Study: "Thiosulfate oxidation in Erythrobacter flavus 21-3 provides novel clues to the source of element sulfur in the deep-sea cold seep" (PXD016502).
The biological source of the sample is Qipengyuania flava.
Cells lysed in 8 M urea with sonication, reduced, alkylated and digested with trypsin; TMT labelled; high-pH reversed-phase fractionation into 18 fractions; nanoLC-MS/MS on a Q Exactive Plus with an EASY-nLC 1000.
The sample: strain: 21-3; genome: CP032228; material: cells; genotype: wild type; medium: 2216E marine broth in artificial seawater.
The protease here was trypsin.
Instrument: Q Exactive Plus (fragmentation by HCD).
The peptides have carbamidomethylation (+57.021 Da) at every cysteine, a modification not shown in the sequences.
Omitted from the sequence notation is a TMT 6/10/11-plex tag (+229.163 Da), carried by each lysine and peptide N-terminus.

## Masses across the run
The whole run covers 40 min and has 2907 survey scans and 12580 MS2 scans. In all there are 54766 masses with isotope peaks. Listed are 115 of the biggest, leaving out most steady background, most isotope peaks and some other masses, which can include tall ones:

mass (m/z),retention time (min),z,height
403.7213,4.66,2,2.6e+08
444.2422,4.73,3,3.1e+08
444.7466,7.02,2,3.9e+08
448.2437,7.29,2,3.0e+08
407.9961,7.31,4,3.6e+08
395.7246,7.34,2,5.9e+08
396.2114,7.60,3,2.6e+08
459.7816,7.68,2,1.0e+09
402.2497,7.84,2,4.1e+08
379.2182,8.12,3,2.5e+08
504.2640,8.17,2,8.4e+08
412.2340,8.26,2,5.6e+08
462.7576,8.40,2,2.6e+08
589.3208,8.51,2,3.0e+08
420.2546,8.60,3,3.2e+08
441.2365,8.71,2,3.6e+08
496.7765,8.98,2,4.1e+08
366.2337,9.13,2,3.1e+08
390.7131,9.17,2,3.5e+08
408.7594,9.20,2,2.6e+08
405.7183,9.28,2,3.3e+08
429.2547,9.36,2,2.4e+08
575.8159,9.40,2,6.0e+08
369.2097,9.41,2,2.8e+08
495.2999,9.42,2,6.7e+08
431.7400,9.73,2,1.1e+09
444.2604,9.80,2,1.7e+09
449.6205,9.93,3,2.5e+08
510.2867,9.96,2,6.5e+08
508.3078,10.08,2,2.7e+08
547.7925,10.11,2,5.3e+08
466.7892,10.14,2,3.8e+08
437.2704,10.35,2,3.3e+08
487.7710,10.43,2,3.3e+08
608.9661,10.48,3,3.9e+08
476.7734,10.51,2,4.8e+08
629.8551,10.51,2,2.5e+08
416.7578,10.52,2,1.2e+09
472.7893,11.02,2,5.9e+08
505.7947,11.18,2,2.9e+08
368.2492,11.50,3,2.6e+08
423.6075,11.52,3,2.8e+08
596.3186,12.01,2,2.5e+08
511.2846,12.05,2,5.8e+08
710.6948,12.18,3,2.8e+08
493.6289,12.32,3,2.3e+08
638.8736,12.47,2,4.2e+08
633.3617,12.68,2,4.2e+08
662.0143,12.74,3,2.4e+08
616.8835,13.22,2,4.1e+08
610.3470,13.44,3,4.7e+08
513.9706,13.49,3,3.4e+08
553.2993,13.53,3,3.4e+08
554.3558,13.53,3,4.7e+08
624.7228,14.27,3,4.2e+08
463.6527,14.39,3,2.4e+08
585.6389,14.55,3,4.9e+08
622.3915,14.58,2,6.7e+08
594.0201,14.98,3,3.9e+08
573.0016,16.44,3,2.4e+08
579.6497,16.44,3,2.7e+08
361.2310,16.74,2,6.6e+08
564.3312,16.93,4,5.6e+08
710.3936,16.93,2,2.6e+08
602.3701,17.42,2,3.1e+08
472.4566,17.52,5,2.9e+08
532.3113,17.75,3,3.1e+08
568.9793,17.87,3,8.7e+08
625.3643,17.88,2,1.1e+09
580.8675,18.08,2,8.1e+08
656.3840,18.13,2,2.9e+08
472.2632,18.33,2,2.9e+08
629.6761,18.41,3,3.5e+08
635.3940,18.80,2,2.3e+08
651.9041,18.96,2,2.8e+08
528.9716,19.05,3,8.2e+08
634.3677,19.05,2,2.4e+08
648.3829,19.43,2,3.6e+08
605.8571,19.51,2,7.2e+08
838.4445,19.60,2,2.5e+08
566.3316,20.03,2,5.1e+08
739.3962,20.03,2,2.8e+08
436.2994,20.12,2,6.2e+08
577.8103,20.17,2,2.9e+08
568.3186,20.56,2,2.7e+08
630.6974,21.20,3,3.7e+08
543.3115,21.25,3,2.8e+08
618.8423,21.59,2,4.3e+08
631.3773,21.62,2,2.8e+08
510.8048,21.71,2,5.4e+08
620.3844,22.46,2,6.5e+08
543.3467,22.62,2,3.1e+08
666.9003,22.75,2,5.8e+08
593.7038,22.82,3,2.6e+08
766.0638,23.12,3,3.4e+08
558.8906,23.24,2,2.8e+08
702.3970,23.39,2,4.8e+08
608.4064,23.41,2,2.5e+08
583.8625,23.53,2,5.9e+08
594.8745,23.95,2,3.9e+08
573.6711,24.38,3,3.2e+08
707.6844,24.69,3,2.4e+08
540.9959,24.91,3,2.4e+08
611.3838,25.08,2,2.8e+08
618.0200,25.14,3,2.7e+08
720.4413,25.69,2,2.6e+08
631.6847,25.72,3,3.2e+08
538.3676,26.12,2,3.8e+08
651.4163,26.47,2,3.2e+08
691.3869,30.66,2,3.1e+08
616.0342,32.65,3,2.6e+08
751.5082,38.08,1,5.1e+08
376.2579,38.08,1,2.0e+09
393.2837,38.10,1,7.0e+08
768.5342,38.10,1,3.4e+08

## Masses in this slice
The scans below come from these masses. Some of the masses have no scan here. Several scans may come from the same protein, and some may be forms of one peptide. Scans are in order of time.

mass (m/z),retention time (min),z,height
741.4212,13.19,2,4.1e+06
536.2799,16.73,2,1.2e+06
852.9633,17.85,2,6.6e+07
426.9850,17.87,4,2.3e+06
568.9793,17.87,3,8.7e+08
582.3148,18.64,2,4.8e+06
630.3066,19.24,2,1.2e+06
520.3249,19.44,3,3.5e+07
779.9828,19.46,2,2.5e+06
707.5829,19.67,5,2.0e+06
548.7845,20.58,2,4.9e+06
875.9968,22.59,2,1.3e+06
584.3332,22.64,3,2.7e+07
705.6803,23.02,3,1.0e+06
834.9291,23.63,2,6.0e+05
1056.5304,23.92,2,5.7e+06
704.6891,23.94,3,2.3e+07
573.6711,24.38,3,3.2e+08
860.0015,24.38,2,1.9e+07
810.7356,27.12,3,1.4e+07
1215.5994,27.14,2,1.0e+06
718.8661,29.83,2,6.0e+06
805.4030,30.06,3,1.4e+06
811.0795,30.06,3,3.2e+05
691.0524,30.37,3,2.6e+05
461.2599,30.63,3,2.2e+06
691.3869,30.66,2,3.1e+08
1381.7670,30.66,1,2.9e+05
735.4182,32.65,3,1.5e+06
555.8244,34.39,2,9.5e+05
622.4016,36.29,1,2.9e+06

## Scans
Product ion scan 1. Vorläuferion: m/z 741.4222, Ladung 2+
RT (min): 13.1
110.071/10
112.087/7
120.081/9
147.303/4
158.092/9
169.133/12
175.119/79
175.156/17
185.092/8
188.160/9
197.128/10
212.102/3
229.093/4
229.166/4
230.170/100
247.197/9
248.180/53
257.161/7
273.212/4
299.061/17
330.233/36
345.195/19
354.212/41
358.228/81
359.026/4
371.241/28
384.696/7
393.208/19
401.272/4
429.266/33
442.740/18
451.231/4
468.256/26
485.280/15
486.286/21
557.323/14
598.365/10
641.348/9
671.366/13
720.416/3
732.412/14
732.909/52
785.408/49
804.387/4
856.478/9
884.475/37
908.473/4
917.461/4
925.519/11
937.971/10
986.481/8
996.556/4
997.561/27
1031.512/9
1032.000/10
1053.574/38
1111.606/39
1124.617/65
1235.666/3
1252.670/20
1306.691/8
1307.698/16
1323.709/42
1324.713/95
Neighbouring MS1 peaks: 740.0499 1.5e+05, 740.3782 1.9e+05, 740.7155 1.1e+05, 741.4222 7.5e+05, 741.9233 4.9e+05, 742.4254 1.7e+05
Likeliest peptide: QAGANNVINPVR (secure)
Protein: Potassium transporter TrkA (D0Y83_06420, A0A222EYI1, Qipengyuania flava)
Identified fragments: 175.119 (y1) | 371.241 (y3) | 485.280 (y4) | 598.365 (y5) | 925.519 (y8) | 996.556 (y9) | 1053.574 (y10) | 1124.617 (y11) | 358.228 (b1) | 429.266 (b2) | 486.286 (b3) | 557.323 (b4) | 671.366 (b5) | 785.408 (b6) | 884.475 (b7) | 997.561 (b8) | 1111.606 (b9) | 158.092 (y1-NH3) | 257.161 (y2-NH3) | 354.212 (y3-NH3) | 468.256 (y4-NH3) | 330.233 (a1) | 401.272 (a2) | 856.478 (a7) | 732.412 (precursor-H2O(2+)) | 732.909 (precursor-NH3(2+)) | 169.133 (internal PV-CO) | 197.128 (internal PV) | 212.102 (internal NP) | 229.093 (internal NN) | 112.087 (imm R-NH3) | 230.170 (cleaved tag)

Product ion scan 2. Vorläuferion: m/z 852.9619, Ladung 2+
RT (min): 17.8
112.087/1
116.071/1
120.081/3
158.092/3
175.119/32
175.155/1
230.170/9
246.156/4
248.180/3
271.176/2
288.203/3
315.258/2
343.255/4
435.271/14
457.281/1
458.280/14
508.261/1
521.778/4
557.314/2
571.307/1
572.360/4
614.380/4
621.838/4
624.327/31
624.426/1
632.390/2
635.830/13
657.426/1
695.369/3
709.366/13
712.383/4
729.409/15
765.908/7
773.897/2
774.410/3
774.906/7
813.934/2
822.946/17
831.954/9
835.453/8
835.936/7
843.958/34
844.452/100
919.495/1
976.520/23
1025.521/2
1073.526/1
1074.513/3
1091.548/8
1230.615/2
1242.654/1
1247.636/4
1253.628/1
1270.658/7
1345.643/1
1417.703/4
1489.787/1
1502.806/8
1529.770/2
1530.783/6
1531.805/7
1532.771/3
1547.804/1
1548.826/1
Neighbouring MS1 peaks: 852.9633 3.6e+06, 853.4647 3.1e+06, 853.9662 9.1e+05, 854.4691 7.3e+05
Likeliest peptide: IDRDGAGQVEFIR (secure)
Protein: TonB-dependent receptor (D0Y83_06845, A0A5P6NFF2, Qipengyuania flava)
Identified fragments: 175.119 (y1) | 288.203 (y2) | 435.271 (y3) | 919.495 (y8) | 976.520 (y9) | 1091.548 (y10) | 1247.636 (y11) | 624.327 (y11(2+)) | 343.255 (b1) | 458.280 (b2) | 614.380 (b3) | 729.409 (b4) | 521.778 (b8(2+)) | 571.307 (b9(2+)) | 1270.658 (b10) | 635.830 (b10(2+)) | 709.366 (b11(2+)) | 765.908 (b12(2+)) | 158.092 (y1-NH3) | 271.176 (y2-NH3) | 774.410 (y6-NH3) | 1073.526 (y10-H2O) | 1074.513 (y10-NH3) | 1230.615 (y11-NH3) | 1345.643 (y12-NH3) | 712.383 (b4-NH3) | 1025.521 (b8-NH3) | 1253.628 (b10-NH3) | 315.258 (a1) | 1242.654 (a10) | 843.958 (precursor-H2O(2+)) | 844.452 (precursor-NH3(2+)) | 112.087 (imm R-NH3) | 120.081 (imm F) | 230.170 (cleaved tag)

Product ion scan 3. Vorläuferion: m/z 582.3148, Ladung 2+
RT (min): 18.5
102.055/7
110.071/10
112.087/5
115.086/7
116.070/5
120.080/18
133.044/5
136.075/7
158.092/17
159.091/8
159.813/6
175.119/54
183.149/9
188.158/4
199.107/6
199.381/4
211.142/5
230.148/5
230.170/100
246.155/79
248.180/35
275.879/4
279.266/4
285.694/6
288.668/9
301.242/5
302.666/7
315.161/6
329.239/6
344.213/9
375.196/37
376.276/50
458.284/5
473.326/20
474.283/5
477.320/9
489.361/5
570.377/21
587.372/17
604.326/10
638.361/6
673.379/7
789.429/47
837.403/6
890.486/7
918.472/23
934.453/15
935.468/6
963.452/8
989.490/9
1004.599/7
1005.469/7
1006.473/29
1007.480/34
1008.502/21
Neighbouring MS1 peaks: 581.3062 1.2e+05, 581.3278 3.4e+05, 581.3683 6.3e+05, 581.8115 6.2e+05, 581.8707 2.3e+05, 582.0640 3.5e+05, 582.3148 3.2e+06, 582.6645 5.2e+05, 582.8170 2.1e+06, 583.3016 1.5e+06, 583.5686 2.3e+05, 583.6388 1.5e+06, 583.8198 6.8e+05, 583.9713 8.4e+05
Likeliest peptide: PFLSDEAR (secure)
Protein: TonB-dependent receptor (D0Y83_06845, A0A5P6NFF2, Qipengyuania flava)
Identified fragments: 175.119 (y1) | 246.155 (y2) | 375.196 (y3) | 837.403 (y7) | 474.283 (b2) | 587.372 (b3) | 789.429 (b5) | 918.472 (b6) | 158.092 (y1-NH3) | 102.055 (imm E) | 112.087 (imm R-NH3) | 120.080 (imm F) | 230.170 (cleaved tag)

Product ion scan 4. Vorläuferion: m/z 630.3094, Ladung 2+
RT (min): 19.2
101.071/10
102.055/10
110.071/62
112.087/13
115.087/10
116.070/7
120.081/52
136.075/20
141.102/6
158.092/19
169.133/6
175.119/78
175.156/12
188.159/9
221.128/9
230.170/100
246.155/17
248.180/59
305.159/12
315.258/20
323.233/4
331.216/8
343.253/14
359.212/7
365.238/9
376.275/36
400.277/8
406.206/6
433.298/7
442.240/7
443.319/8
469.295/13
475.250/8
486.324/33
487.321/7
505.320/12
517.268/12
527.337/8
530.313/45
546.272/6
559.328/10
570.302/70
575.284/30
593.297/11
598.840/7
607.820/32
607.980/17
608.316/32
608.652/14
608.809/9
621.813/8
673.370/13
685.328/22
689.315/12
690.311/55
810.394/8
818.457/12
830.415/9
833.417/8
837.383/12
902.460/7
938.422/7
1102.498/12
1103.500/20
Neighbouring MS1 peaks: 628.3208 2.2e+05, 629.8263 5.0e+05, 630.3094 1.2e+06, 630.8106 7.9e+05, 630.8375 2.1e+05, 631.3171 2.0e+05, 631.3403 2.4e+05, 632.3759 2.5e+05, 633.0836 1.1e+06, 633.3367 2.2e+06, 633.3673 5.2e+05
Likeliest peptide: TEDDFTFR (secure)
Protein: TonB-dependent receptor (D0Y83_06845, A0A5P6NFF2, Qipengyuania flava)
Identified fragments: 175.119 (y1) | 570.302 (y4) | 685.328 (y5) | 331.216 (b1) | 575.284 (b3) | 690.311 (b4) | 837.383 (b5) | 938.422 (b6) | 158.092 (y1-NH3) | 305.159 (y2-NH3) | 406.206 (y3-NH3) | 102.055 (imm E) | 112.087 (imm R-NH3) | 120.081 (imm F) | 230.170 (cleaved tag)

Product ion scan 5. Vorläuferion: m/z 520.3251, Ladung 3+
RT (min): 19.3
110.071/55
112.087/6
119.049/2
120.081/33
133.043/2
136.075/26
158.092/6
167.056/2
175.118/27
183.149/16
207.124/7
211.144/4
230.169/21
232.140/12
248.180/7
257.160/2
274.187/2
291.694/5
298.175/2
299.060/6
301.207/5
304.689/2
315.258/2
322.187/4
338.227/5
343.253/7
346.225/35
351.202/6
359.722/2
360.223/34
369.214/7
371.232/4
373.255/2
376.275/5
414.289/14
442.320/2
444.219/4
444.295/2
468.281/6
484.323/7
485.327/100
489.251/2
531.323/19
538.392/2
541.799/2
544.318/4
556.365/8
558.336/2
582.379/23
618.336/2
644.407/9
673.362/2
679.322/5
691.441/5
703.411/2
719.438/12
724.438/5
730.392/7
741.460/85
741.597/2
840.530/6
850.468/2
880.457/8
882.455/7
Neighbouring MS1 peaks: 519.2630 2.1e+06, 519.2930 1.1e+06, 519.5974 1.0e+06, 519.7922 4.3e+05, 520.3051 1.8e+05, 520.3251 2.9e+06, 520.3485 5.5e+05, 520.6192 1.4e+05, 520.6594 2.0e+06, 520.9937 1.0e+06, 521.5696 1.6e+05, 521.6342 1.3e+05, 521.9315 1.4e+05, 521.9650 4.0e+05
Likeliest peptide: ALAPHVPISAVVR (secure)
Protein: Potassium transporter TrkA (D0Y83_06420, A0A222EYI1, Qipengyuania flava)
Identified fragments: 175.118 (y1) | 274.187 (y2) | 373.255 (y3) | 444.295 (y4) | 531.323 (y5) | 644.407 (y6) | 741.460 (y7) | 371.232 (y7(2+)) | 840.530 (y8) | 301.207 (b1) | 414.289 (b2) | 485.327 (b3) | 582.379 (b4) | 719.438 (b5) | 360.223 (b5(2+)) | 558.336 (b9(2+)) | 158.092 (y1-NH3) | 257.160 (y2-NH3) | 724.438 (y7-NH3) | 691.441 (a5) | 183.149 (internal PI-CO) | 211.144 (internal PI) | 298.175 (internal PIS) | 369.214 (internal PISA) | 468.281 (internal PISAV) | 110.071 (imm H) | 112.087 (imm R-NH3) | 230.169 (cleaved tag)

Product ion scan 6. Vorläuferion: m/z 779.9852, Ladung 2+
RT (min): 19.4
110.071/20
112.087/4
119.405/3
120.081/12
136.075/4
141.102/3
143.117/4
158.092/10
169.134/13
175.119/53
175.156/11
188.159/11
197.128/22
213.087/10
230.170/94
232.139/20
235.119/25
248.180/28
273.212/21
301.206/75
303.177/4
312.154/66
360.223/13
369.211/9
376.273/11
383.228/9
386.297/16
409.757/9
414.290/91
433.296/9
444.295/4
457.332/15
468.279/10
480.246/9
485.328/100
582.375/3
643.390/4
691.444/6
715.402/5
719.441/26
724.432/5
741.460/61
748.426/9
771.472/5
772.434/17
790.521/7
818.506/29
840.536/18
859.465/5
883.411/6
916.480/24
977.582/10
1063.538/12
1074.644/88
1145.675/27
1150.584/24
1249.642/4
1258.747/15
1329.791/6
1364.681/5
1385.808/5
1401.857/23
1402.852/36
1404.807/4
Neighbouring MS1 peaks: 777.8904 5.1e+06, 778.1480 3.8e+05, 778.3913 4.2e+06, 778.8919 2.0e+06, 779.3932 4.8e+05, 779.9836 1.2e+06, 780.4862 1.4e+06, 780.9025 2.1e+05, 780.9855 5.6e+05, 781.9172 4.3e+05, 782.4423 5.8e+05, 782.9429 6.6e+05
Same neutral mass as scan 5, at another charge and at about the same time. The peaks in common include scan 5's b2, b3, b4, b5, y1, y4, y7 and y8.
Likeliest peptide: ALAPHVPISAVVR (secure)
Protein: Potassium transporter TrkA (D0Y83_06420, A0A222EYI1, Qipengyuania flava)
Identified fragments: 175.119 (y1) | 444.295 (y4) | 741.460 (y7) | 840.536 (y8) | 977.582 (y9) | 1074.644 (y10) | 1145.675 (y11) | 1258.747 (y12) | 301.206 (b1) | 414.290 (b2) | 485.328 (b3) | 582.375 (b4) | 719.441 (b5) | 818.506 (b6) | 409.757 (b6(2+)) | 643.390 (b11(2+)) | 158.092 (y1-NH3) | 724.432 (y7-NH3) | 273.212 (a1) | 386.297 (a2) | 457.332 (a3) | 691.444 (a5) | 771.472 (precursor-NH3(2+)) | 169.134 (internal VP-CO) | 197.128 (internal VP) | 235.119 (internal PH) | 369.211 (internal PISA) | 468.279 (internal PISAV) | 110.071 (imm H) | 112.087 (imm R-NH3) | 230.170 (cleaved tag)

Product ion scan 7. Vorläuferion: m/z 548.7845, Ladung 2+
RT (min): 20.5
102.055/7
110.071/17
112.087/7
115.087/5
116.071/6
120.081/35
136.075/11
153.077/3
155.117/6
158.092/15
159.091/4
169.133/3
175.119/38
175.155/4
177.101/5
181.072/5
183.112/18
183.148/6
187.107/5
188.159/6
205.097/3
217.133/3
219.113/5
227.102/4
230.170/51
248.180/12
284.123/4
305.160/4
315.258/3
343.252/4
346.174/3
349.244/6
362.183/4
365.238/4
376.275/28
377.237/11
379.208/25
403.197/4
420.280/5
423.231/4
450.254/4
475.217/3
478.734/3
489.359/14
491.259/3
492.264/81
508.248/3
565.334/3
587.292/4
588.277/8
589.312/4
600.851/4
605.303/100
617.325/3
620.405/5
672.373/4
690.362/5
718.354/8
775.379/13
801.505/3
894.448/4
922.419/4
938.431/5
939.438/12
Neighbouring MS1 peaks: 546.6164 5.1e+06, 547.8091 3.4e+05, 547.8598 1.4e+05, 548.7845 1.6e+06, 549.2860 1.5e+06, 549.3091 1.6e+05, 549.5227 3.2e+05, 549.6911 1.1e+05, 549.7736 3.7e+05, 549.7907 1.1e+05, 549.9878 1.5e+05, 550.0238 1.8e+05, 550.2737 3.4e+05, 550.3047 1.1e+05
Likeliest peptide: FDPEGFR (secure)
Protein: histidine kinase (D0Y83_08225, A0A5P6NB66, Qipengyuania flava)
Identified fragments: 175.119 (y1) | 379.208 (y3) | 508.248 (y4) | 605.303 (y5) | 377.237 (b1) | 492.264 (b2) | 589.312 (b3) | 718.354 (b4) | 775.379 (b5) | 158.092 (y1-NH3) | 305.160 (y2-NH3) | 362.183 (y3-NH3) | 587.292 (y5-H2O) | 588.277 (y5-NH3) | 349.244 (a1) | 690.362 (a4) | 177.101 (internal GF-CO) | 205.097 (internal GF) | 227.102 (internal PE) | 284.123 (internal PEG) | 102.055 (imm E) | 112.087 (imm R-NH3) | 120.081 (imm F) | 230.170 (cleaved tag)

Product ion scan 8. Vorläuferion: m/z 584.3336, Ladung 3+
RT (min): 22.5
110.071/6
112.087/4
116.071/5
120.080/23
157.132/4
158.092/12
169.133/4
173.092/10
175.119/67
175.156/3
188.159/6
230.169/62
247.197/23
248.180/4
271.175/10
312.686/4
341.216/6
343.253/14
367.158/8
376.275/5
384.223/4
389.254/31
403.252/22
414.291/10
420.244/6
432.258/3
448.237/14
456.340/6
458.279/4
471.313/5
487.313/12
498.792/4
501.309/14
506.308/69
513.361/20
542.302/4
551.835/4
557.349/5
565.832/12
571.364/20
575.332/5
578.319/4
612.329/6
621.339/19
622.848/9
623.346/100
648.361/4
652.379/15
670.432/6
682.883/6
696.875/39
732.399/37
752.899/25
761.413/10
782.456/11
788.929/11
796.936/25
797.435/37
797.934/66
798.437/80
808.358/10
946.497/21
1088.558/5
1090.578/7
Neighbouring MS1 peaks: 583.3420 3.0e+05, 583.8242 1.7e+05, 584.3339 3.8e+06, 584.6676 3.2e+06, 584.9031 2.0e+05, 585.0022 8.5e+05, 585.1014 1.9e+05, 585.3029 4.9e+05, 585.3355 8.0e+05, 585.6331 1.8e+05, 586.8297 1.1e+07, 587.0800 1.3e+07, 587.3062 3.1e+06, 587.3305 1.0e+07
Likeliest peptide: W[Dioxidation]KPVEDFAIR (probable)
Protein: TonB-dependent receptor (D0Y83_06845, A0A5P6NFF2, Qipengyuania flava)
Identified fragments: 175.119 (y1) | 506.308 (y4) | 621.339 (y5) | 946.497 (y8) | 652.379 (y9(2+)) | 448.237 (b1) | 403.252 (b2(2+)) | 501.309 (b4(2+)) | 565.832 (b5(2+)) | 623.346 (b6(2+)) | 696.875 (b7(2+)) | 732.399 (b8(2+)) | 158.092 (y1-NH3) | 271.175 (y2-NH3) | 420.244 (a1) | 112.087 (imm R-NH3) | 120.080 (imm F) | 230.169 (cleaved tag)

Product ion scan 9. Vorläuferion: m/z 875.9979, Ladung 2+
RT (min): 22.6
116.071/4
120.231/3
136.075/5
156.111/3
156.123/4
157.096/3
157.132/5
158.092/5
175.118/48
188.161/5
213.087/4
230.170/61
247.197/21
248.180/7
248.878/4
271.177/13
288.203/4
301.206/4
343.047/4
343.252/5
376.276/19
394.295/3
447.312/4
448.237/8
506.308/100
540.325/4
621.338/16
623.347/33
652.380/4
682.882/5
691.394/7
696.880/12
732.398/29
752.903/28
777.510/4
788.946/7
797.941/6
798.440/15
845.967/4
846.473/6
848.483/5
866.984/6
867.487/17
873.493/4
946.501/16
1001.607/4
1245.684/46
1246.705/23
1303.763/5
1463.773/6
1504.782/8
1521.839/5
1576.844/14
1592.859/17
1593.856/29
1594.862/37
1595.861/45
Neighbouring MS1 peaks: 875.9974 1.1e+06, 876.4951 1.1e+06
Same neutral mass as scan 8, at another charge and at about the same time. Recurring here: that scan's b6(2+), b7(2+), b8(2+), y1, y4, y5, y8 and y9(2+).
Likeliest peptide: W[Dioxidation]KPVEDFAIR (probable)
Protein: TonB-dependent receptor (D0Y83_06845, A0A5P6NFF2, Qipengyuania flava)
Identified fragments: 175.118 (y1) | 288.203 (y2) | 506.308 (y4) | 621.338 (y5) | 946.501 (y8) | 1303.763 (y9) | 652.380 (y9(2+)) | 448.237 (b1) | 1001.607 (b4) | 1245.684 (b6) | 623.347 (b6(2+)) | 696.880 (b7(2+)) | 1463.773 (b8) | 732.398 (b8(2+)) | 788.946 (b9(2+)) | 158.092 (y1-NH3) | 271.177 (y2-NH3) | 777.510 (a2) | 866.984 (precursor-H2O(2+)) | 867.487 (precursor-NH3(2+)) | 230.170 (cleaved tag)

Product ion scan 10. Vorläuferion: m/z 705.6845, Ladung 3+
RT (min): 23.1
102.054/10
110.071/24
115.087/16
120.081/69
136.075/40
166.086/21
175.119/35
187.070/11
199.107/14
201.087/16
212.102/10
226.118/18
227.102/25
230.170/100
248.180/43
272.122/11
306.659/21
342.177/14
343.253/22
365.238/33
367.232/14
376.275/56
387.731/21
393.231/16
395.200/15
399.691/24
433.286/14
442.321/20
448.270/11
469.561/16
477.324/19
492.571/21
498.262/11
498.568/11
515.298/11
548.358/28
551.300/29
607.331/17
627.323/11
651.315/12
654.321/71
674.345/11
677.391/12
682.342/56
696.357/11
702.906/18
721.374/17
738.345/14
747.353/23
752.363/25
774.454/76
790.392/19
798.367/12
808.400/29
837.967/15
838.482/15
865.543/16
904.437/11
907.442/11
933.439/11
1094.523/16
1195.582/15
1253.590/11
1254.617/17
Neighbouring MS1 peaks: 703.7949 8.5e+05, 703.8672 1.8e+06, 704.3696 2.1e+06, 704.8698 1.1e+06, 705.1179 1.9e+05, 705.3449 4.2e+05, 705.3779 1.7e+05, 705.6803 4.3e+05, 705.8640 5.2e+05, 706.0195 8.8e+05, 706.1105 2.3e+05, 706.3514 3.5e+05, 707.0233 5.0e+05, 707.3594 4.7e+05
Likeliest peptide: unknown

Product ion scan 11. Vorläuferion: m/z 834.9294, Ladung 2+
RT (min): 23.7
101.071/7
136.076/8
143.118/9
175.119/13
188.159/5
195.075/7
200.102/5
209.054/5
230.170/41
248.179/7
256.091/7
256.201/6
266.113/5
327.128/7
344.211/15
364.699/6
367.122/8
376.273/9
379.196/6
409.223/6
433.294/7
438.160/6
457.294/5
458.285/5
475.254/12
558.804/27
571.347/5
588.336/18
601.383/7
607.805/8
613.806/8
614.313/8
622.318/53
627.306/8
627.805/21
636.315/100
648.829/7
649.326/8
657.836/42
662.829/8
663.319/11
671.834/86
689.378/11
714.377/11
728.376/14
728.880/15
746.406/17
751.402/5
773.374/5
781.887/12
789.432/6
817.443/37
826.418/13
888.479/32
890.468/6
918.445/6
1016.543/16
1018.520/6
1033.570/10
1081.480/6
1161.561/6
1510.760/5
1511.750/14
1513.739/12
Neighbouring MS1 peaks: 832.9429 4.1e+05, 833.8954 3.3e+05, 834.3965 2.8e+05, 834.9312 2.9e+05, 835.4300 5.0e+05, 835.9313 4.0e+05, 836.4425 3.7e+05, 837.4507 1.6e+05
Likeliest peptide: NLNW[Dioxidation]EVSGLYGR (uncertain)
Protein: TonB-dependent receptor (D0Y83_06845, A0A5P6NFF2, Qipengyuania flava), if the peptide is right
Identified fragments: 175.119 (y1) | 751.402 (y7) | 663.319 (y11(2+)) | 344.211 (b1) | 457.294 (b2) | 571.347 (b3) | 918.445 (b5) | 1161.561 (b8) | 1081.480 (y9-NH3) | 826.418 (precursor-NH3(2+)) | 136.076 (imm Y) | 230.170 (cleaved tag)

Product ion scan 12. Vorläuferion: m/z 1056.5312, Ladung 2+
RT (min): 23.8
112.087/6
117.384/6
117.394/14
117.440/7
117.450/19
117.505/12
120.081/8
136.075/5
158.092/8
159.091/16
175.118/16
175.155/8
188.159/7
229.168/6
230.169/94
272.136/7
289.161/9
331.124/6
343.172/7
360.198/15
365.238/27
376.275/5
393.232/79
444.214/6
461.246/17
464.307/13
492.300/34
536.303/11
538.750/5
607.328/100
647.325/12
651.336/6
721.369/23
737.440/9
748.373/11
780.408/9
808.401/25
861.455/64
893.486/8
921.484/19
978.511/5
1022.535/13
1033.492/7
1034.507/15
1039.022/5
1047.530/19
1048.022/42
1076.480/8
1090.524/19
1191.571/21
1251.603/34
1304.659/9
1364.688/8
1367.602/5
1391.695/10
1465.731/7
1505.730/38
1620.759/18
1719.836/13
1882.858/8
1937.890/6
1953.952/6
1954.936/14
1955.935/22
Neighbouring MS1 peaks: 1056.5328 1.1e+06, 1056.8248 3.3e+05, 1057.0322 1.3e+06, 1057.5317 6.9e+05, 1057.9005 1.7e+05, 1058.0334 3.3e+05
Likeliest peptide: YVDNSLTGGDITWTAGGR (secure)
Protein: TonB-dependent receptor (D0Y83_06845, A0A5P6NFF2, Qipengyuania flava)
Identified fragments: 175.118 (y1) | 289.161 (y3) | 360.198 (y4) | 461.246 (y5) | 647.325 (y6) | 748.373 (y7) | 861.455 (y8) | 1090.524 (y11) | 1191.571 (y12) | 1304.659 (y13) | 1391.695 (y14) | 1505.730 (y15) | 1620.759 (y16) | 1719.836 (y17) | 393.232 (b1) | 492.300 (b2) | 607.328 (b3) | 721.369 (b4) | 808.401 (b5) | 921.484 (b6) | 1022.535 (b7) | 1251.603 (b10) | 1364.688 (b11) | 1465.731 (b12) | 158.092 (y1-NH3) | 272.136 (y3-NH3) | 343.172 (y4-NH3) | 444.214 (y5-NH3) | 365.238 (a1) | 464.307 (a2) | 780.408 (a5) | 893.486 (a6) | 1047.530 (precursor-H2O(2+)) | 1048.022 (precursor-NH3(2+)) | 331.124 (internal TGGD) | 112.087 (imm R-NH3) | 136.075 (imm Y) | 159.091 (imm W) | 230.169 (cleaved tag)

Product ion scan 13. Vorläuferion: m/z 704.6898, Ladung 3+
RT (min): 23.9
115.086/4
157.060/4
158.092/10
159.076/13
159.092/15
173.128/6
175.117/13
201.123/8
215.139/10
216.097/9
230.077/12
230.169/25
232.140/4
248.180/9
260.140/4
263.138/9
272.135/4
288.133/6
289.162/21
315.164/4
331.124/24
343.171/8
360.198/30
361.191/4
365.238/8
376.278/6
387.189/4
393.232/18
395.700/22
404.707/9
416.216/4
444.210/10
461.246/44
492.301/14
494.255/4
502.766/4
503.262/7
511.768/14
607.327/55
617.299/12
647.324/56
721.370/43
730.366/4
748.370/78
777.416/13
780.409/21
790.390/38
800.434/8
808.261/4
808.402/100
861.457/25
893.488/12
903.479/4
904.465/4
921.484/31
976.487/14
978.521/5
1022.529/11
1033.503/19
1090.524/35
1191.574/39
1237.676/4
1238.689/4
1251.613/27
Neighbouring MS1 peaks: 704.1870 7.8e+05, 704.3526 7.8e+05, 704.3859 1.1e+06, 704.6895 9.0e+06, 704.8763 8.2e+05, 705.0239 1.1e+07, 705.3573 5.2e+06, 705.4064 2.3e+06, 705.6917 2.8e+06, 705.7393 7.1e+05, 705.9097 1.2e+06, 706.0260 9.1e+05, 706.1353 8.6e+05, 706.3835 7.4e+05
Same neutral mass as scan 12, in a different charge state and at about the same time. Shared peaks include that scan's y3, y4, y5, y6, y7, y8, y11 and y12.
Likeliest peptide: YVDNSLTGGDITWTAGGR (secure)
Protein: TonB-dependent receptor (D0Y83_06845, A0A5P6NFF2, Qipengyuania flava)
Identified fragments: 175.117 (y1) | 232.140 (y2) | 289.162 (y3) | 360.198 (y4) | 461.246 (y5) | 647.324 (y6) | 748.370 (y7) | 861.457 (y8) | 976.487 (y9) | 1033.503 (y10) | 1090.524 (y11) | 1191.574 (y12) | 393.232 (b1) | 492.301 (b2) | 607.327 (b3) | 721.370 (b4) | 808.402 (b5) | 921.484 (b6) | 1022.529 (b7) | 1251.613 (b10) | 158.092 (y1-NH3) | 272.135 (y3-NH3) | 343.171 (y4-NH3) | 315.164 (y6-H2O(2+)) | 730.366 (y7-H2O) | 790.390 (b5-H2O) | 903.479 (b6-H2O) | 904.465 (b6-NH3) | 365.238 (a1) | 780.409 (a5) | 893.488 (a6) | 159.076 (internal TG) | 173.128 (internal SL-CO) | 201.123 (internal SL) | 215.139 (internal LT) | 216.097 (internal TGG) | 230.077 (internal DN) | 260.140 (internal TW-CO) | 288.133 (internal TW) | 331.124 (internal TGGD) | 387.189 (internal GDIT) | 416.216 (internal NSLT) | 159.092 (imm W) | 230.169 (cleaved tag)

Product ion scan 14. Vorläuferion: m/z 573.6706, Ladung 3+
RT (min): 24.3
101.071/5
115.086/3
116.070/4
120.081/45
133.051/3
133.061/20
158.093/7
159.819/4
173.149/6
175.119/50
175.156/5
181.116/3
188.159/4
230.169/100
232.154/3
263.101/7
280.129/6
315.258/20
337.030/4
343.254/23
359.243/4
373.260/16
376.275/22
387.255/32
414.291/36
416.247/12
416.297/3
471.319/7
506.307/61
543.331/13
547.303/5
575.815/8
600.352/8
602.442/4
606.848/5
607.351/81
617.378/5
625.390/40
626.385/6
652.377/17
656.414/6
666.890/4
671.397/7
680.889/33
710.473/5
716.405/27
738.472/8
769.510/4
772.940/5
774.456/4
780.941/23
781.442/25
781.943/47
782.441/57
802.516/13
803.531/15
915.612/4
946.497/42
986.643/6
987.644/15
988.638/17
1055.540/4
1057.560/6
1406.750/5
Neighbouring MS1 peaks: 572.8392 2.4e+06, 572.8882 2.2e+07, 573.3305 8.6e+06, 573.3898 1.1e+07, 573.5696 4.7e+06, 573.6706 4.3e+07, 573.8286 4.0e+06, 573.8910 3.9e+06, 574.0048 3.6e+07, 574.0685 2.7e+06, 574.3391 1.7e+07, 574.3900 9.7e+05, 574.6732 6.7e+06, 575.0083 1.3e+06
Relative to scan 8, the neutral mass is about 31.99 Da lighter. Recurring here: that scan's y1, y4, y8 and y9(2+). Moved by the same mass, divided by the ion's charge: scan 8's b1 to 416.247, b2(2+) to 387.255, b6(2+) to 607.351, b7(2+) to 680.889, b8(2+) to 716.405.
Likeliest peptide: WKPVEDFAIR (secure)
Protein: TonB-dependent receptor (D0Y83_06845, A0A5P6NFF2, Qipengyuania flava)
Identified fragments: 175.119 (y1) | 359.243 (y3) | 506.307 (y4) | 946.497 (y8) | 652.377 (y9(2+)) | 416.247 (b1) | 387.255 (b2(2+)) | 607.351 (b6(2+)) | 680.889 (b7(2+)) | 716.405 (b8(2+)) | 772.940 (b9(2+)) | 158.093 (y1-NH3) | 120.081 (imm F) | 230.169 (cleaved tag)

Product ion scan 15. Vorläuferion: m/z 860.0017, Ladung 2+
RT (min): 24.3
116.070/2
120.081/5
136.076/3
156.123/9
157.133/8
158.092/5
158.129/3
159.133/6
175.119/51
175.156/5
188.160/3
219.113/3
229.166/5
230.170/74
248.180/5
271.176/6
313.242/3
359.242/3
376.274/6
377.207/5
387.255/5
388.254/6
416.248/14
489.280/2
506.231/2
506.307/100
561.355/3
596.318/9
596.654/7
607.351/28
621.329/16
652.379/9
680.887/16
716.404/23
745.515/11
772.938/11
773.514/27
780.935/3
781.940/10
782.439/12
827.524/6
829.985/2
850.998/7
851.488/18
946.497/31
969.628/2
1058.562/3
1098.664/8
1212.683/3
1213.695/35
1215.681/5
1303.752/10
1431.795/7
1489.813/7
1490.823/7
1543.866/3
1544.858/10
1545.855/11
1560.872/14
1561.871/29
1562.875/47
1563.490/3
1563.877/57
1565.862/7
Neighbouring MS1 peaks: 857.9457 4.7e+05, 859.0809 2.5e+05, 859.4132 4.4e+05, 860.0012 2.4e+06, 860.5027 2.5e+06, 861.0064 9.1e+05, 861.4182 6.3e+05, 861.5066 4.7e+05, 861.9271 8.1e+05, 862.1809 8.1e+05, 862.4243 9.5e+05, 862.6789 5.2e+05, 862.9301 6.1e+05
Same neutral mass as scan 14, in a different charge state and at about the same time. The peaks in common include scan 14's b7(2+), b8(2+), b9(2+), y1, y3, y4, y8 and y9(2+).
Likeliest peptide: WKPVEDFAIR (secure)
Protein: TonB-dependent receptor (D0Y83_06845, A0A5P6NFF2, Qipengyuania flava)
Identified fragments: 175.119 (y1) | 359.242 (y3) | 506.307 (y4) | 621.329 (y5) | 946.497 (y8) | 1303.752 (y9) | 652.379 (y9(2+)) | 416.248 (b1) | 773.514 (b2) | 969.628 (b4) | 1098.664 (b5) | 1213.695 (b6) | 607.351 (b6(2+)) | 680.887 (b7(2+)) | 1431.795 (b8) | 716.404 (b8(2+)) | 772.938 (b9(2+)) | 158.092 (y1-NH3) | 271.176 (y2-NH3) | 489.280 (y4-NH3) | 388.254 (a1) | 745.515 (a2) | 850.998 (precursor-H2O(2+)) | 851.488 (precursor-NH3(2+)) | 219.113 (internal FA) | 120.081 (imm F) | 230.170 (cleaved tag)

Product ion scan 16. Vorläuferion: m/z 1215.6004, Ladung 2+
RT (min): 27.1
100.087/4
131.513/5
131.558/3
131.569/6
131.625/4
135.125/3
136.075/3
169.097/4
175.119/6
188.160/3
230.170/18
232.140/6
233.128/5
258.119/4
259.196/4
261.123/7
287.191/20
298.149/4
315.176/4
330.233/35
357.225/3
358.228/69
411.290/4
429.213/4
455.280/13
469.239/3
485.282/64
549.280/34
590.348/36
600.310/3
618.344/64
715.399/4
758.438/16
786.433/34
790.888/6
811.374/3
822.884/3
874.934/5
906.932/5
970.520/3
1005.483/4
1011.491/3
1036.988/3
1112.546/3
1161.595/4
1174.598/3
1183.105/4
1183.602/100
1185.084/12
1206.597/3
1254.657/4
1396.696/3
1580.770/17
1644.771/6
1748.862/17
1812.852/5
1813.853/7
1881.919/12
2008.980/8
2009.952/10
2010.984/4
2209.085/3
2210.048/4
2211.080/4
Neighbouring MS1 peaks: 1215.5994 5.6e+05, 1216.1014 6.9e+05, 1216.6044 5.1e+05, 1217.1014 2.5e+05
Likeliest peptide: GAPYPAPSGGGLTTYFDGIM[Oxidation]GR (secure)
Protein: TonB-dependent receptor (D0Y83_06845, A0A5P6NFF2, Qipengyuania flava)
Identified fragments: 175.119 (y1) | 232.140 (y2) | 549.280 (y5) | 811.374 (y7) | 1644.771 (y16) | 822.884 (y16(2+)) | 1812.852 (y18) | 906.932 (y18(2+)) | 1036.988 (y20(2+)) | 287.191 (b1) | 358.228 (b2) | 455.280 (b3) | 618.344 (b4) | 715.399 (b5) | 786.433 (b6) | 970.520 (b8) | 1254.657 (b12) | 1881.919 (b17) | 315.176 (y3-CH4SO) | 485.282 (y5-CH4SO) | 600.310 (y6-CH4SO) | 1011.491 (y9-CH4SO) | 1580.770 (y16-CH4SO) | 790.888 (y16-CH4SO(2+)) | 1748.862 (y18-CH4SO) | 874.934 (y18-CH4SO(2+)) | 2008.980 (y20-CH4SO) | 259.196 (a1) | 330.233 (a2) | 590.348 (a4) | 758.438 (a6) | 1183.602 (precursor-CH4SO(2+)) | 1206.597 (precursor-H2O(2+)) | 169.097 (internal AP) | 233.128 (internal PY-CO) | 261.123 (internal PY) | 429.213 (internal APYP) | 469.239 (internal PSGGGL) | 136.075 (imm Y) | 230.170 (cleaved tag) | 1813.853 (y18 iso1)

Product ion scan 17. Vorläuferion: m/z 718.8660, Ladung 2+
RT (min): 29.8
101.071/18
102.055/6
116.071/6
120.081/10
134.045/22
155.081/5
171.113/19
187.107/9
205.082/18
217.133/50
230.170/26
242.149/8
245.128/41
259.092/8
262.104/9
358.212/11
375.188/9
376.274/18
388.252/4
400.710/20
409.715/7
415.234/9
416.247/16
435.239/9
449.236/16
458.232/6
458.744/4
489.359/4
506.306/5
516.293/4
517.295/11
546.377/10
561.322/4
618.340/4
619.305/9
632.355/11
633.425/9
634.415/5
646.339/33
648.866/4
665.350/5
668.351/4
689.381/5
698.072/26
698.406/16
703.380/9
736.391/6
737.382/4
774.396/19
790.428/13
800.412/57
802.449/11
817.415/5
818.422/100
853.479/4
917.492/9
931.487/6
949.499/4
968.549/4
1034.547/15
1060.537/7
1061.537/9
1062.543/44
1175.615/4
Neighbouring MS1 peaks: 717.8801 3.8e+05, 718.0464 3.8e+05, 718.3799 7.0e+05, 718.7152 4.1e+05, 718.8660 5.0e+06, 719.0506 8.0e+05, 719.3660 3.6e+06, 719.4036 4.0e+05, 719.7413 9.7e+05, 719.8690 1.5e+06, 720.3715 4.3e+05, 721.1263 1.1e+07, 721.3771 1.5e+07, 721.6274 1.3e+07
Likeliest peptide: WTEATPFLGAD (secure)
Protein: TonB-dependent receptor (D0Y83_06845, A0A5P6NFF2, Qipengyuania flava)
Identified fragments: 134.045 (y1) | 205.082 (y2) | 262.104 (y3) | 375.188 (y4) | 619.305 (y6) | 416.247 (b1) | 517.295 (b2) | 646.339 (b3) | 818.422 (b5) | 1062.543 (b7) | 800.412 (b5-H2O) | 388.252 (a1) | 618.340 (a3) | 790.428 (a5) | 1034.547 (a7) | 242.149 (internal LGA) | 358.212 (internal PFL) | 415.234 (internal PFLG) | 102.055 (imm E) | 120.081 (imm F) | 230.170 (cleaved tag)

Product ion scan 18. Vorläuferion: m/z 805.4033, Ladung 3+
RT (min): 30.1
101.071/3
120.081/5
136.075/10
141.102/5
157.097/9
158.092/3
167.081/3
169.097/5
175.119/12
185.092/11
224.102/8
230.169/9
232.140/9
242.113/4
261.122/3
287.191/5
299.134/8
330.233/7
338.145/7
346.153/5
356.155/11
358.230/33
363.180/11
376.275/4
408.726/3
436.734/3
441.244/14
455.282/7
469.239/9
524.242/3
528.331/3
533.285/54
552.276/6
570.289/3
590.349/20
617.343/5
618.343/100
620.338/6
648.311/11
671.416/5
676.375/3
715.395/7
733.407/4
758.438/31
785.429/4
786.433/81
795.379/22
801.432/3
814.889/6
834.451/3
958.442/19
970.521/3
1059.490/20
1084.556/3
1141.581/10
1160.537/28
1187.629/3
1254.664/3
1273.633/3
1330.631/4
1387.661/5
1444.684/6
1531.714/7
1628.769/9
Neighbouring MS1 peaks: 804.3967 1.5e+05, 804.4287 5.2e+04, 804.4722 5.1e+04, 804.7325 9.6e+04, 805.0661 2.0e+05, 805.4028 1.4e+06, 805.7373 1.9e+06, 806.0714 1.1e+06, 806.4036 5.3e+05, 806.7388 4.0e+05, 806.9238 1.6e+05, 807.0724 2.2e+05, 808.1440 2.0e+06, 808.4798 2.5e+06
Compared with scan 16, the neutral mass is about 16.00 Da lighter. Shared peaks include scan 16's b3, b4, b5, b6, b8, b12, y1 and y2. Moved by the same mass, divided by the ion's charge: that scan's y5 to 533.285, y7 to 795.379, y16 to 1628.769, y16(2+) to 814.889.
Likeliest peptide: GAPYPAPSGGGLTTYFDGIMGR (secure)
Protein: TonB-dependent receptor (D0Y83_06845, A0A5P6NFF2, Qipengyuania flava)
Identified fragments: 175.119 (y1) | 232.140 (y2) | 363.180 (y3) | 533.285 (y5) | 648.311 (y6) | 795.379 (y7) | 958.442 (y8) | 1059.490 (y9) | 1160.537 (y10) | 1330.631 (y12) | 1387.661 (y13) | 1444.684 (y14) | 1531.714 (y15) | 1628.769 (y16) | 814.889 (y16(2+)) | 287.191 (b1) | 358.230 (b2) | 455.282 (b3) | 618.343 (b4) | 715.395 (b5) | 786.433 (b6) | 970.521 (b8) | 1084.556 (b10) | 1141.581 (b11) | 1254.664 (b12) | 158.092 (y1-NH3) | 346.153 (y3-NH3) | 330.233 (a2) | 590.349 (a4) | 758.438 (a6) | 141.102 (internal AP-CO) | 157.097 (internal PS-CO) | 167.081 (internal PS-H2O) | 169.097 (internal AP) | 185.092 (internal PS) | 224.102 (internal PSG-H2O) | 242.113 (internal PSG) | 261.122 (internal PY) | 299.134 (internal PSGG) | 356.155 (internal PSGGG) | 469.239 (internal PSGGGL) | 120.081 (imm F) | 136.075 (imm Y) | 230.169 (cleaved tag)

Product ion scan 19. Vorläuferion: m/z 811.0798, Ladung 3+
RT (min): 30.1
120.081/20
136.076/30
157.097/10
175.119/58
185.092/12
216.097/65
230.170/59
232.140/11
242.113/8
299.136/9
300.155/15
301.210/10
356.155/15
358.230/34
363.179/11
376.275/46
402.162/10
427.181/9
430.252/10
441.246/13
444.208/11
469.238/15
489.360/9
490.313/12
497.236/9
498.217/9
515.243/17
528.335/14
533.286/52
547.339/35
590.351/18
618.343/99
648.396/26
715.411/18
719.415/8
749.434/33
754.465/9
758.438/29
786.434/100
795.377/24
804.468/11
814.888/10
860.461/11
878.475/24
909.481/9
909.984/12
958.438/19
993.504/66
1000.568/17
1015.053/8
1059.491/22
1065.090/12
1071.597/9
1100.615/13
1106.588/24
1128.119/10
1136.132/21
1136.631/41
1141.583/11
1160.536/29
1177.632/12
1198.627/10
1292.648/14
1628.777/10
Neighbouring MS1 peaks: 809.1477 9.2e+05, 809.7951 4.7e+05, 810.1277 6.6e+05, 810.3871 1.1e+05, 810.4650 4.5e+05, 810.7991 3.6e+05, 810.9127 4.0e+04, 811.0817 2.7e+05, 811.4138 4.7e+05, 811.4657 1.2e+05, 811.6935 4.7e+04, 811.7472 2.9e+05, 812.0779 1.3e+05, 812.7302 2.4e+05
Likeliest peptide: GAPYPAP[Oxidation]SGGGLTTYFDGIMGR picked at isotope +1 (uncertain); else GAPYP[Oxidation]APSGGGLTTYFDGIMGR picked at isotope +1 (outside chance)
The site of the modification is ambiguous.
Protein: TonB-dependent receptor (D0Y83_06845, A0A5P6NFF2, Qipengyuania flava), if the peptide is right
Identified fragments for the first candidate: 175.119 (y1) | 232.140 (y2) | 363.179 (y3) | 533.286 (y5) | 795.377 (y7) | 958.438 (y8) | 1059.491 (y9) | 1160.536 (y10) | 358.230 (b2) | 618.343 (b4) | 786.434 (b6) | 590.351 (a4) | 758.438 (a6) | 120.081 (imm F) | 136.076 (imm Y) | 230.170 (cleaved tag)

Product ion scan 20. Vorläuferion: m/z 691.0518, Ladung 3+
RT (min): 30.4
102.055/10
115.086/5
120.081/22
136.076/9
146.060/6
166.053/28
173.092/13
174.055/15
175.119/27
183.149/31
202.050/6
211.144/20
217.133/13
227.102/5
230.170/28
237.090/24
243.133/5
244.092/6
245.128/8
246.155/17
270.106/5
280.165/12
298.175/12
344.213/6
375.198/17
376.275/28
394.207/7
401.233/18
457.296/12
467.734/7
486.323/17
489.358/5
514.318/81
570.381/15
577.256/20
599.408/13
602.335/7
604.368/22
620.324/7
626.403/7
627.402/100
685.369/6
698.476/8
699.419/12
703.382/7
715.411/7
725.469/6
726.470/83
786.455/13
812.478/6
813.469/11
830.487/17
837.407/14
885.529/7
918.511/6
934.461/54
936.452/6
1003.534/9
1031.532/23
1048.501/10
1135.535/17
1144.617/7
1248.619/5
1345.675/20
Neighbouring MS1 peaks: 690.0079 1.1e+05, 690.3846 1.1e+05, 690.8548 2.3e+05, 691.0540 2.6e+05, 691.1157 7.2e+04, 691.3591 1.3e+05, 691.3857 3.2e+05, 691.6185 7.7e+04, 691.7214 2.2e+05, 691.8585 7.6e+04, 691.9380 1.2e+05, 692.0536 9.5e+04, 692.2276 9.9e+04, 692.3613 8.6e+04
Relative to scan 3, this peptide measures about 907.52 Da heavier. The peaks in common include that scan's y1, y2, y3 and y7.
Likeliest peptide: GNLIVPLSNPFLSDEAR (secure)
Protein: TonB-dependent receptor (D0Y83_06845, A0A5P6NFF2, Qipengyuania flava)
Identified fragments: 175.119 (y1) | 246.155 (y2) | 375.198 (y3) | 577.256 (y5) | 837.407 (y7) | 934.461 (y8) | 467.734 (y8(2+)) | 1048.501 (y9) | 1135.535 (y10) | 1248.619 (y11) | 1345.675 (y12) | 401.233 (b2) | 514.318 (b3) | 627.402 (b4) | 726.470 (b5) | 486.323 (a3) | 599.408 (a4) | 698.476 (a5) | 685.369 (precursor-NH3(3+)) | 183.149 (internal PL-CO) | 211.144 (internal PL) | 217.133 (internal PF-CO) | 245.128 (internal PF) | 280.165 (internal PLS-H2O) | 298.175 (internal PLS) | 102.055 (imm E) | 120.081 (imm F) | 230.170 (cleaved tag)

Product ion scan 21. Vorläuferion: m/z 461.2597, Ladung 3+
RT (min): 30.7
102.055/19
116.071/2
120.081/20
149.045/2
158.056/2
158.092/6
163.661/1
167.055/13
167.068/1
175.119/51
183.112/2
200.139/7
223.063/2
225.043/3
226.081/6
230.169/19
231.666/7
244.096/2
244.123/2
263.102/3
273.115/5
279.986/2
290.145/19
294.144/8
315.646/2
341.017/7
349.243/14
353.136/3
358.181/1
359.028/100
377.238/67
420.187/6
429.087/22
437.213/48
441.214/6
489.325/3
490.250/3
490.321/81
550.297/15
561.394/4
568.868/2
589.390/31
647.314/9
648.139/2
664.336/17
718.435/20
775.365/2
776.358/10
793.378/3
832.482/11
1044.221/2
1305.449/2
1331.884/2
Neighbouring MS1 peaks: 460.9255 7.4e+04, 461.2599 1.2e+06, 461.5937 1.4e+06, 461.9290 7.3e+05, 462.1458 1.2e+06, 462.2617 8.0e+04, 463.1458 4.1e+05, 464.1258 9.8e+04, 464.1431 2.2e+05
Likeliest peptide: FIVENLFDR (secure)
Protein: TonB-dependent receptor (D0Y83_06845, A0A5P6NFF2, Qipengyuania flava)
Identified fragments: 175.119 (y1) | 290.145 (y2) | 437.213 (y3) | 550.297 (y4) | 664.336 (y5) | 793.378 (y6) | 377.238 (b1) | 490.321 (b2) | 589.390 (b3) | 718.435 (b4) | 832.482 (b5) | 158.092 (y1-NH3) | 273.115 (y2-NH3) | 420.187 (y3-NH3) | 647.314 (y5-NH3) | 775.365 (y6-H2O) | 776.358 (y6-NH3) | 349.243 (a1) | 561.394 (a3) | 263.102 (internal FD) | 102.055 (imm E) | 120.081 (imm F) | 230.169 (cleaved tag)

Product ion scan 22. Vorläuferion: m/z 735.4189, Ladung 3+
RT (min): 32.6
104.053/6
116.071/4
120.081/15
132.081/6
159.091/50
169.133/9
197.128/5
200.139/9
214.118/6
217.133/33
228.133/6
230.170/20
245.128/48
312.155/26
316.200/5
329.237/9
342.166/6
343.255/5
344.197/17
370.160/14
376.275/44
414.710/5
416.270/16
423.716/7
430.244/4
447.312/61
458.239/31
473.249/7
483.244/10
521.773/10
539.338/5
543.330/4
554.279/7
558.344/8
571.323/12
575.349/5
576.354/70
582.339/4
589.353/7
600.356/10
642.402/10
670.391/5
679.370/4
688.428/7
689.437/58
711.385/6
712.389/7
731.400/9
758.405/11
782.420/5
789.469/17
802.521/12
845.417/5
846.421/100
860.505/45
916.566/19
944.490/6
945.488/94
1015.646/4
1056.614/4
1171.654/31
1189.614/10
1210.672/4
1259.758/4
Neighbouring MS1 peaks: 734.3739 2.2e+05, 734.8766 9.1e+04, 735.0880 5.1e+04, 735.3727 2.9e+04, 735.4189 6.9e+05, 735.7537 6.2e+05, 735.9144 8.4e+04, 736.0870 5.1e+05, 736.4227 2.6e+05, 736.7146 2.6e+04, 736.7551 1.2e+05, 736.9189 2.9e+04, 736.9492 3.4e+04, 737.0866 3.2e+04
Likeliest peptide: VSPSMDVPFVNLLEAK (secure)
Protein: TonB-dependent receptor (D0Y83_06845, A0A5P6NFF2, Qipengyuania flava)
Identified fragments: 376.275 (y1) | 447.312 (y2) | 576.354 (y3) | 689.437 (y4) | 802.521 (y5) | 916.566 (y6) | 1259.758 (y9) | 329.237 (b1) | 416.270 (b2) | 600.356 (b4) | 731.400 (b5) | 846.421 (b6) | 945.488 (b7) | 1189.614 (b9) | 558.344 (y3-H2O) | 582.339 (b4-H2O) | 169.133 (internal VP-CO) | 197.128 (internal VP) | 200.139 (internal NL-CO) | 214.118 (internal VN) | 217.133 (internal PF-CO) | 228.133 (internal NL) | 245.128 (internal PF) | 312.155 (internal DVP) | 344.197 (internal VPF) | 458.239 (internal PFVN) | 571.323 (internal PFVNL) | 104.053 (imm M) | 120.081 (imm F) | 230.170 (cleaved tag)

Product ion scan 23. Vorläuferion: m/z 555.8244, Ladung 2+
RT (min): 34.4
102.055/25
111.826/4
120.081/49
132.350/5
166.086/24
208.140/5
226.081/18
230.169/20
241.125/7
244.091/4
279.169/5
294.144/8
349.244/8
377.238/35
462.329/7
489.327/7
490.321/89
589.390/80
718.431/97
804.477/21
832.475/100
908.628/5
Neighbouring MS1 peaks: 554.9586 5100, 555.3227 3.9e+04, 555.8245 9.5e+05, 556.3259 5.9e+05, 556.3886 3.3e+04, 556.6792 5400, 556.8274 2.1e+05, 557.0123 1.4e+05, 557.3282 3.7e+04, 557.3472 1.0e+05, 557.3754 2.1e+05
Against scan 21, this peptide measures about 271.12 Da lighter. Recurring here: scan 21's b1, b2, b3, b4 and b5. Shifted by that mass: scan 21's y3 to 166.086 (y1 here), y4 to 279.169 (y2 here).
Likeliest peptide: FIVENLF (secure)
Protein: TonB-dependent receptor (D0Y83_06845, A0A5P6NFF2, Qipengyuania flava)
Identified fragments: 166.086 (y1) | 279.169 (y2) | 377.238 (b1) | 490.321 (b2) | 589.390 (b3) | 718.431 (b4) | 832.475 (b5) | 349.244 (a1) | 462.329 (a2) | 804.477 (a5) | 226.081 (internal EN-H2O) | 244.091 (internal EN) | 102.055 (imm E) | 120.081 (imm F) | 230.169 (cleaved tag)

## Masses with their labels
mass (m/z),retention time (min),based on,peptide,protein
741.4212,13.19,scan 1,QAGANNVINPVR,Potassium transporter TrkA (A0A222EYI1)
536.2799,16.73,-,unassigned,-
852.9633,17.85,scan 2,IDRDGAGQVEFIR,TonB-dependent receptor (A0A5P6NFF2)
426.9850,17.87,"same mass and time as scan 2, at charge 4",IDRDGAGQVEFIR,TonB-dependent receptor (A0A5P6NFF2)
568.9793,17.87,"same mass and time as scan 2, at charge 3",IDRDGAGQVEFIR,TonB-dependent receptor (A0A5P6NFF2)
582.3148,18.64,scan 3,PFLSDEAR,TonB-dependent receptor (A0A5P6NFF2)
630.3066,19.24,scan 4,TEDDFTFR,TonB-dependent receptor (A0A5P6NFF2)
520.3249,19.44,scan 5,ALAPHVPISAVVR,Potassium transporter TrkA (A0A222EYI1)
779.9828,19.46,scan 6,ALAPHVPISAVVR,Potassium transporter TrkA (A0A222EYI1)
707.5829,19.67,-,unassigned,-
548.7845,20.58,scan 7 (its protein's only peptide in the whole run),FDPEGFR,histidine kinase (A0A5P6NB66) (rests on one peptide)
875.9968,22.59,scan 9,W[Dioxidation]KPVEDFAIR,TonB-dependent receptor (A0A5P6NFF2)
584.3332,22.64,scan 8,W[Dioxidation]KPVEDFAIR,TonB-dependent receptor (A0A5P6NFF2)
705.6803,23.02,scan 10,unassigned,-
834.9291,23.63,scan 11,NLNW[Dioxidation]EVSGLYGR (only a guess),"TonB-dependent receptor (A0A5P6NFF2), if the peptide is right"
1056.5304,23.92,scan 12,YVDNSLTGGDITWTAGGR,TonB-dependent receptor (A0A5P6NFF2)
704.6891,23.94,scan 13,YVDNSLTGGDITWTAGGR,TonB-dependent receptor (A0A5P6NFF2)
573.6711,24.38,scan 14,WKPVEDFAIR,TonB-dependent receptor (A0A5P6NFF2)
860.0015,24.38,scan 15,WKPVEDFAIR,TonB-dependent receptor (A0A5P6NFF2)
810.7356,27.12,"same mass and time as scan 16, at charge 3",GAPYPAPSGGGLTTYFDGIM[Oxidation]GR,TonB-dependent receptor (A0A5P6NFF2)
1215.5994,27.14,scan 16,GAPYPAPSGGGLTTYFDGIM[Oxidation]GR,TonB-dependent receptor (A0A5P6NFF2)
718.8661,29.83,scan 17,WTEATPFLGAD,TonB-dependent receptor (A0A5P6NFF2)
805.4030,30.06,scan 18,GAPYPAPSGGGLTTYFDGIMGR,TonB-dependent receptor (A0A5P6NFF2)
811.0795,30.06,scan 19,GAPYPAP[Oxidation]SGGGLTTYFDGIMGR picked at isotope +1 (uncertain),"TonB-dependent receptor (A0A5P6NFF2), if the peptide is right"
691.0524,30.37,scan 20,GNLIVPLSNPFLSDEAR,TonB-dependent receptor (A0A5P6NFF2)
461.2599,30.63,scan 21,FIVENLFDR,TonB-dependent receptor (A0A5P6NFF2)
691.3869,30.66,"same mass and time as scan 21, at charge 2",FIVENLFDR,TonB-dependent receptor (A0A5P6NFF2)
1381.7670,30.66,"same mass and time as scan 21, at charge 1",FIVENLFDR,TonB-dependent receptor (A0A5P6NFF2)
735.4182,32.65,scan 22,VSPSMDVPFVNLLEAK,TonB-dependent receptor (A0A5P6NFF2)
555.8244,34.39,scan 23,FIVENLF,TonB-dependent receptor (A0A5P6NFF2)
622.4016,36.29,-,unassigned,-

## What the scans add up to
- Scans 1, 5 and 6: 2 peptides of Potassium transporter TrkA (D0Y83_06420, A0A222EYI1, Qipengyuania flava). These scans cover residues 235-247 and 257-268 of its 372 residues.
- Scans 2, 3, 4, 8, 9, 12, 13, 14, 15, 16, 17, 18, 20, 21, 22 and 23: 11 peptides of TonB-dependent receptor (D0Y83_06845, A0A5P6NFF2, Qipengyuania flava). These scans cover residues 403-419, 632-647, 652-679, 818-830, 850-860 and 951-989 of its 999 residues. Scans 11 and 19 may belong here too.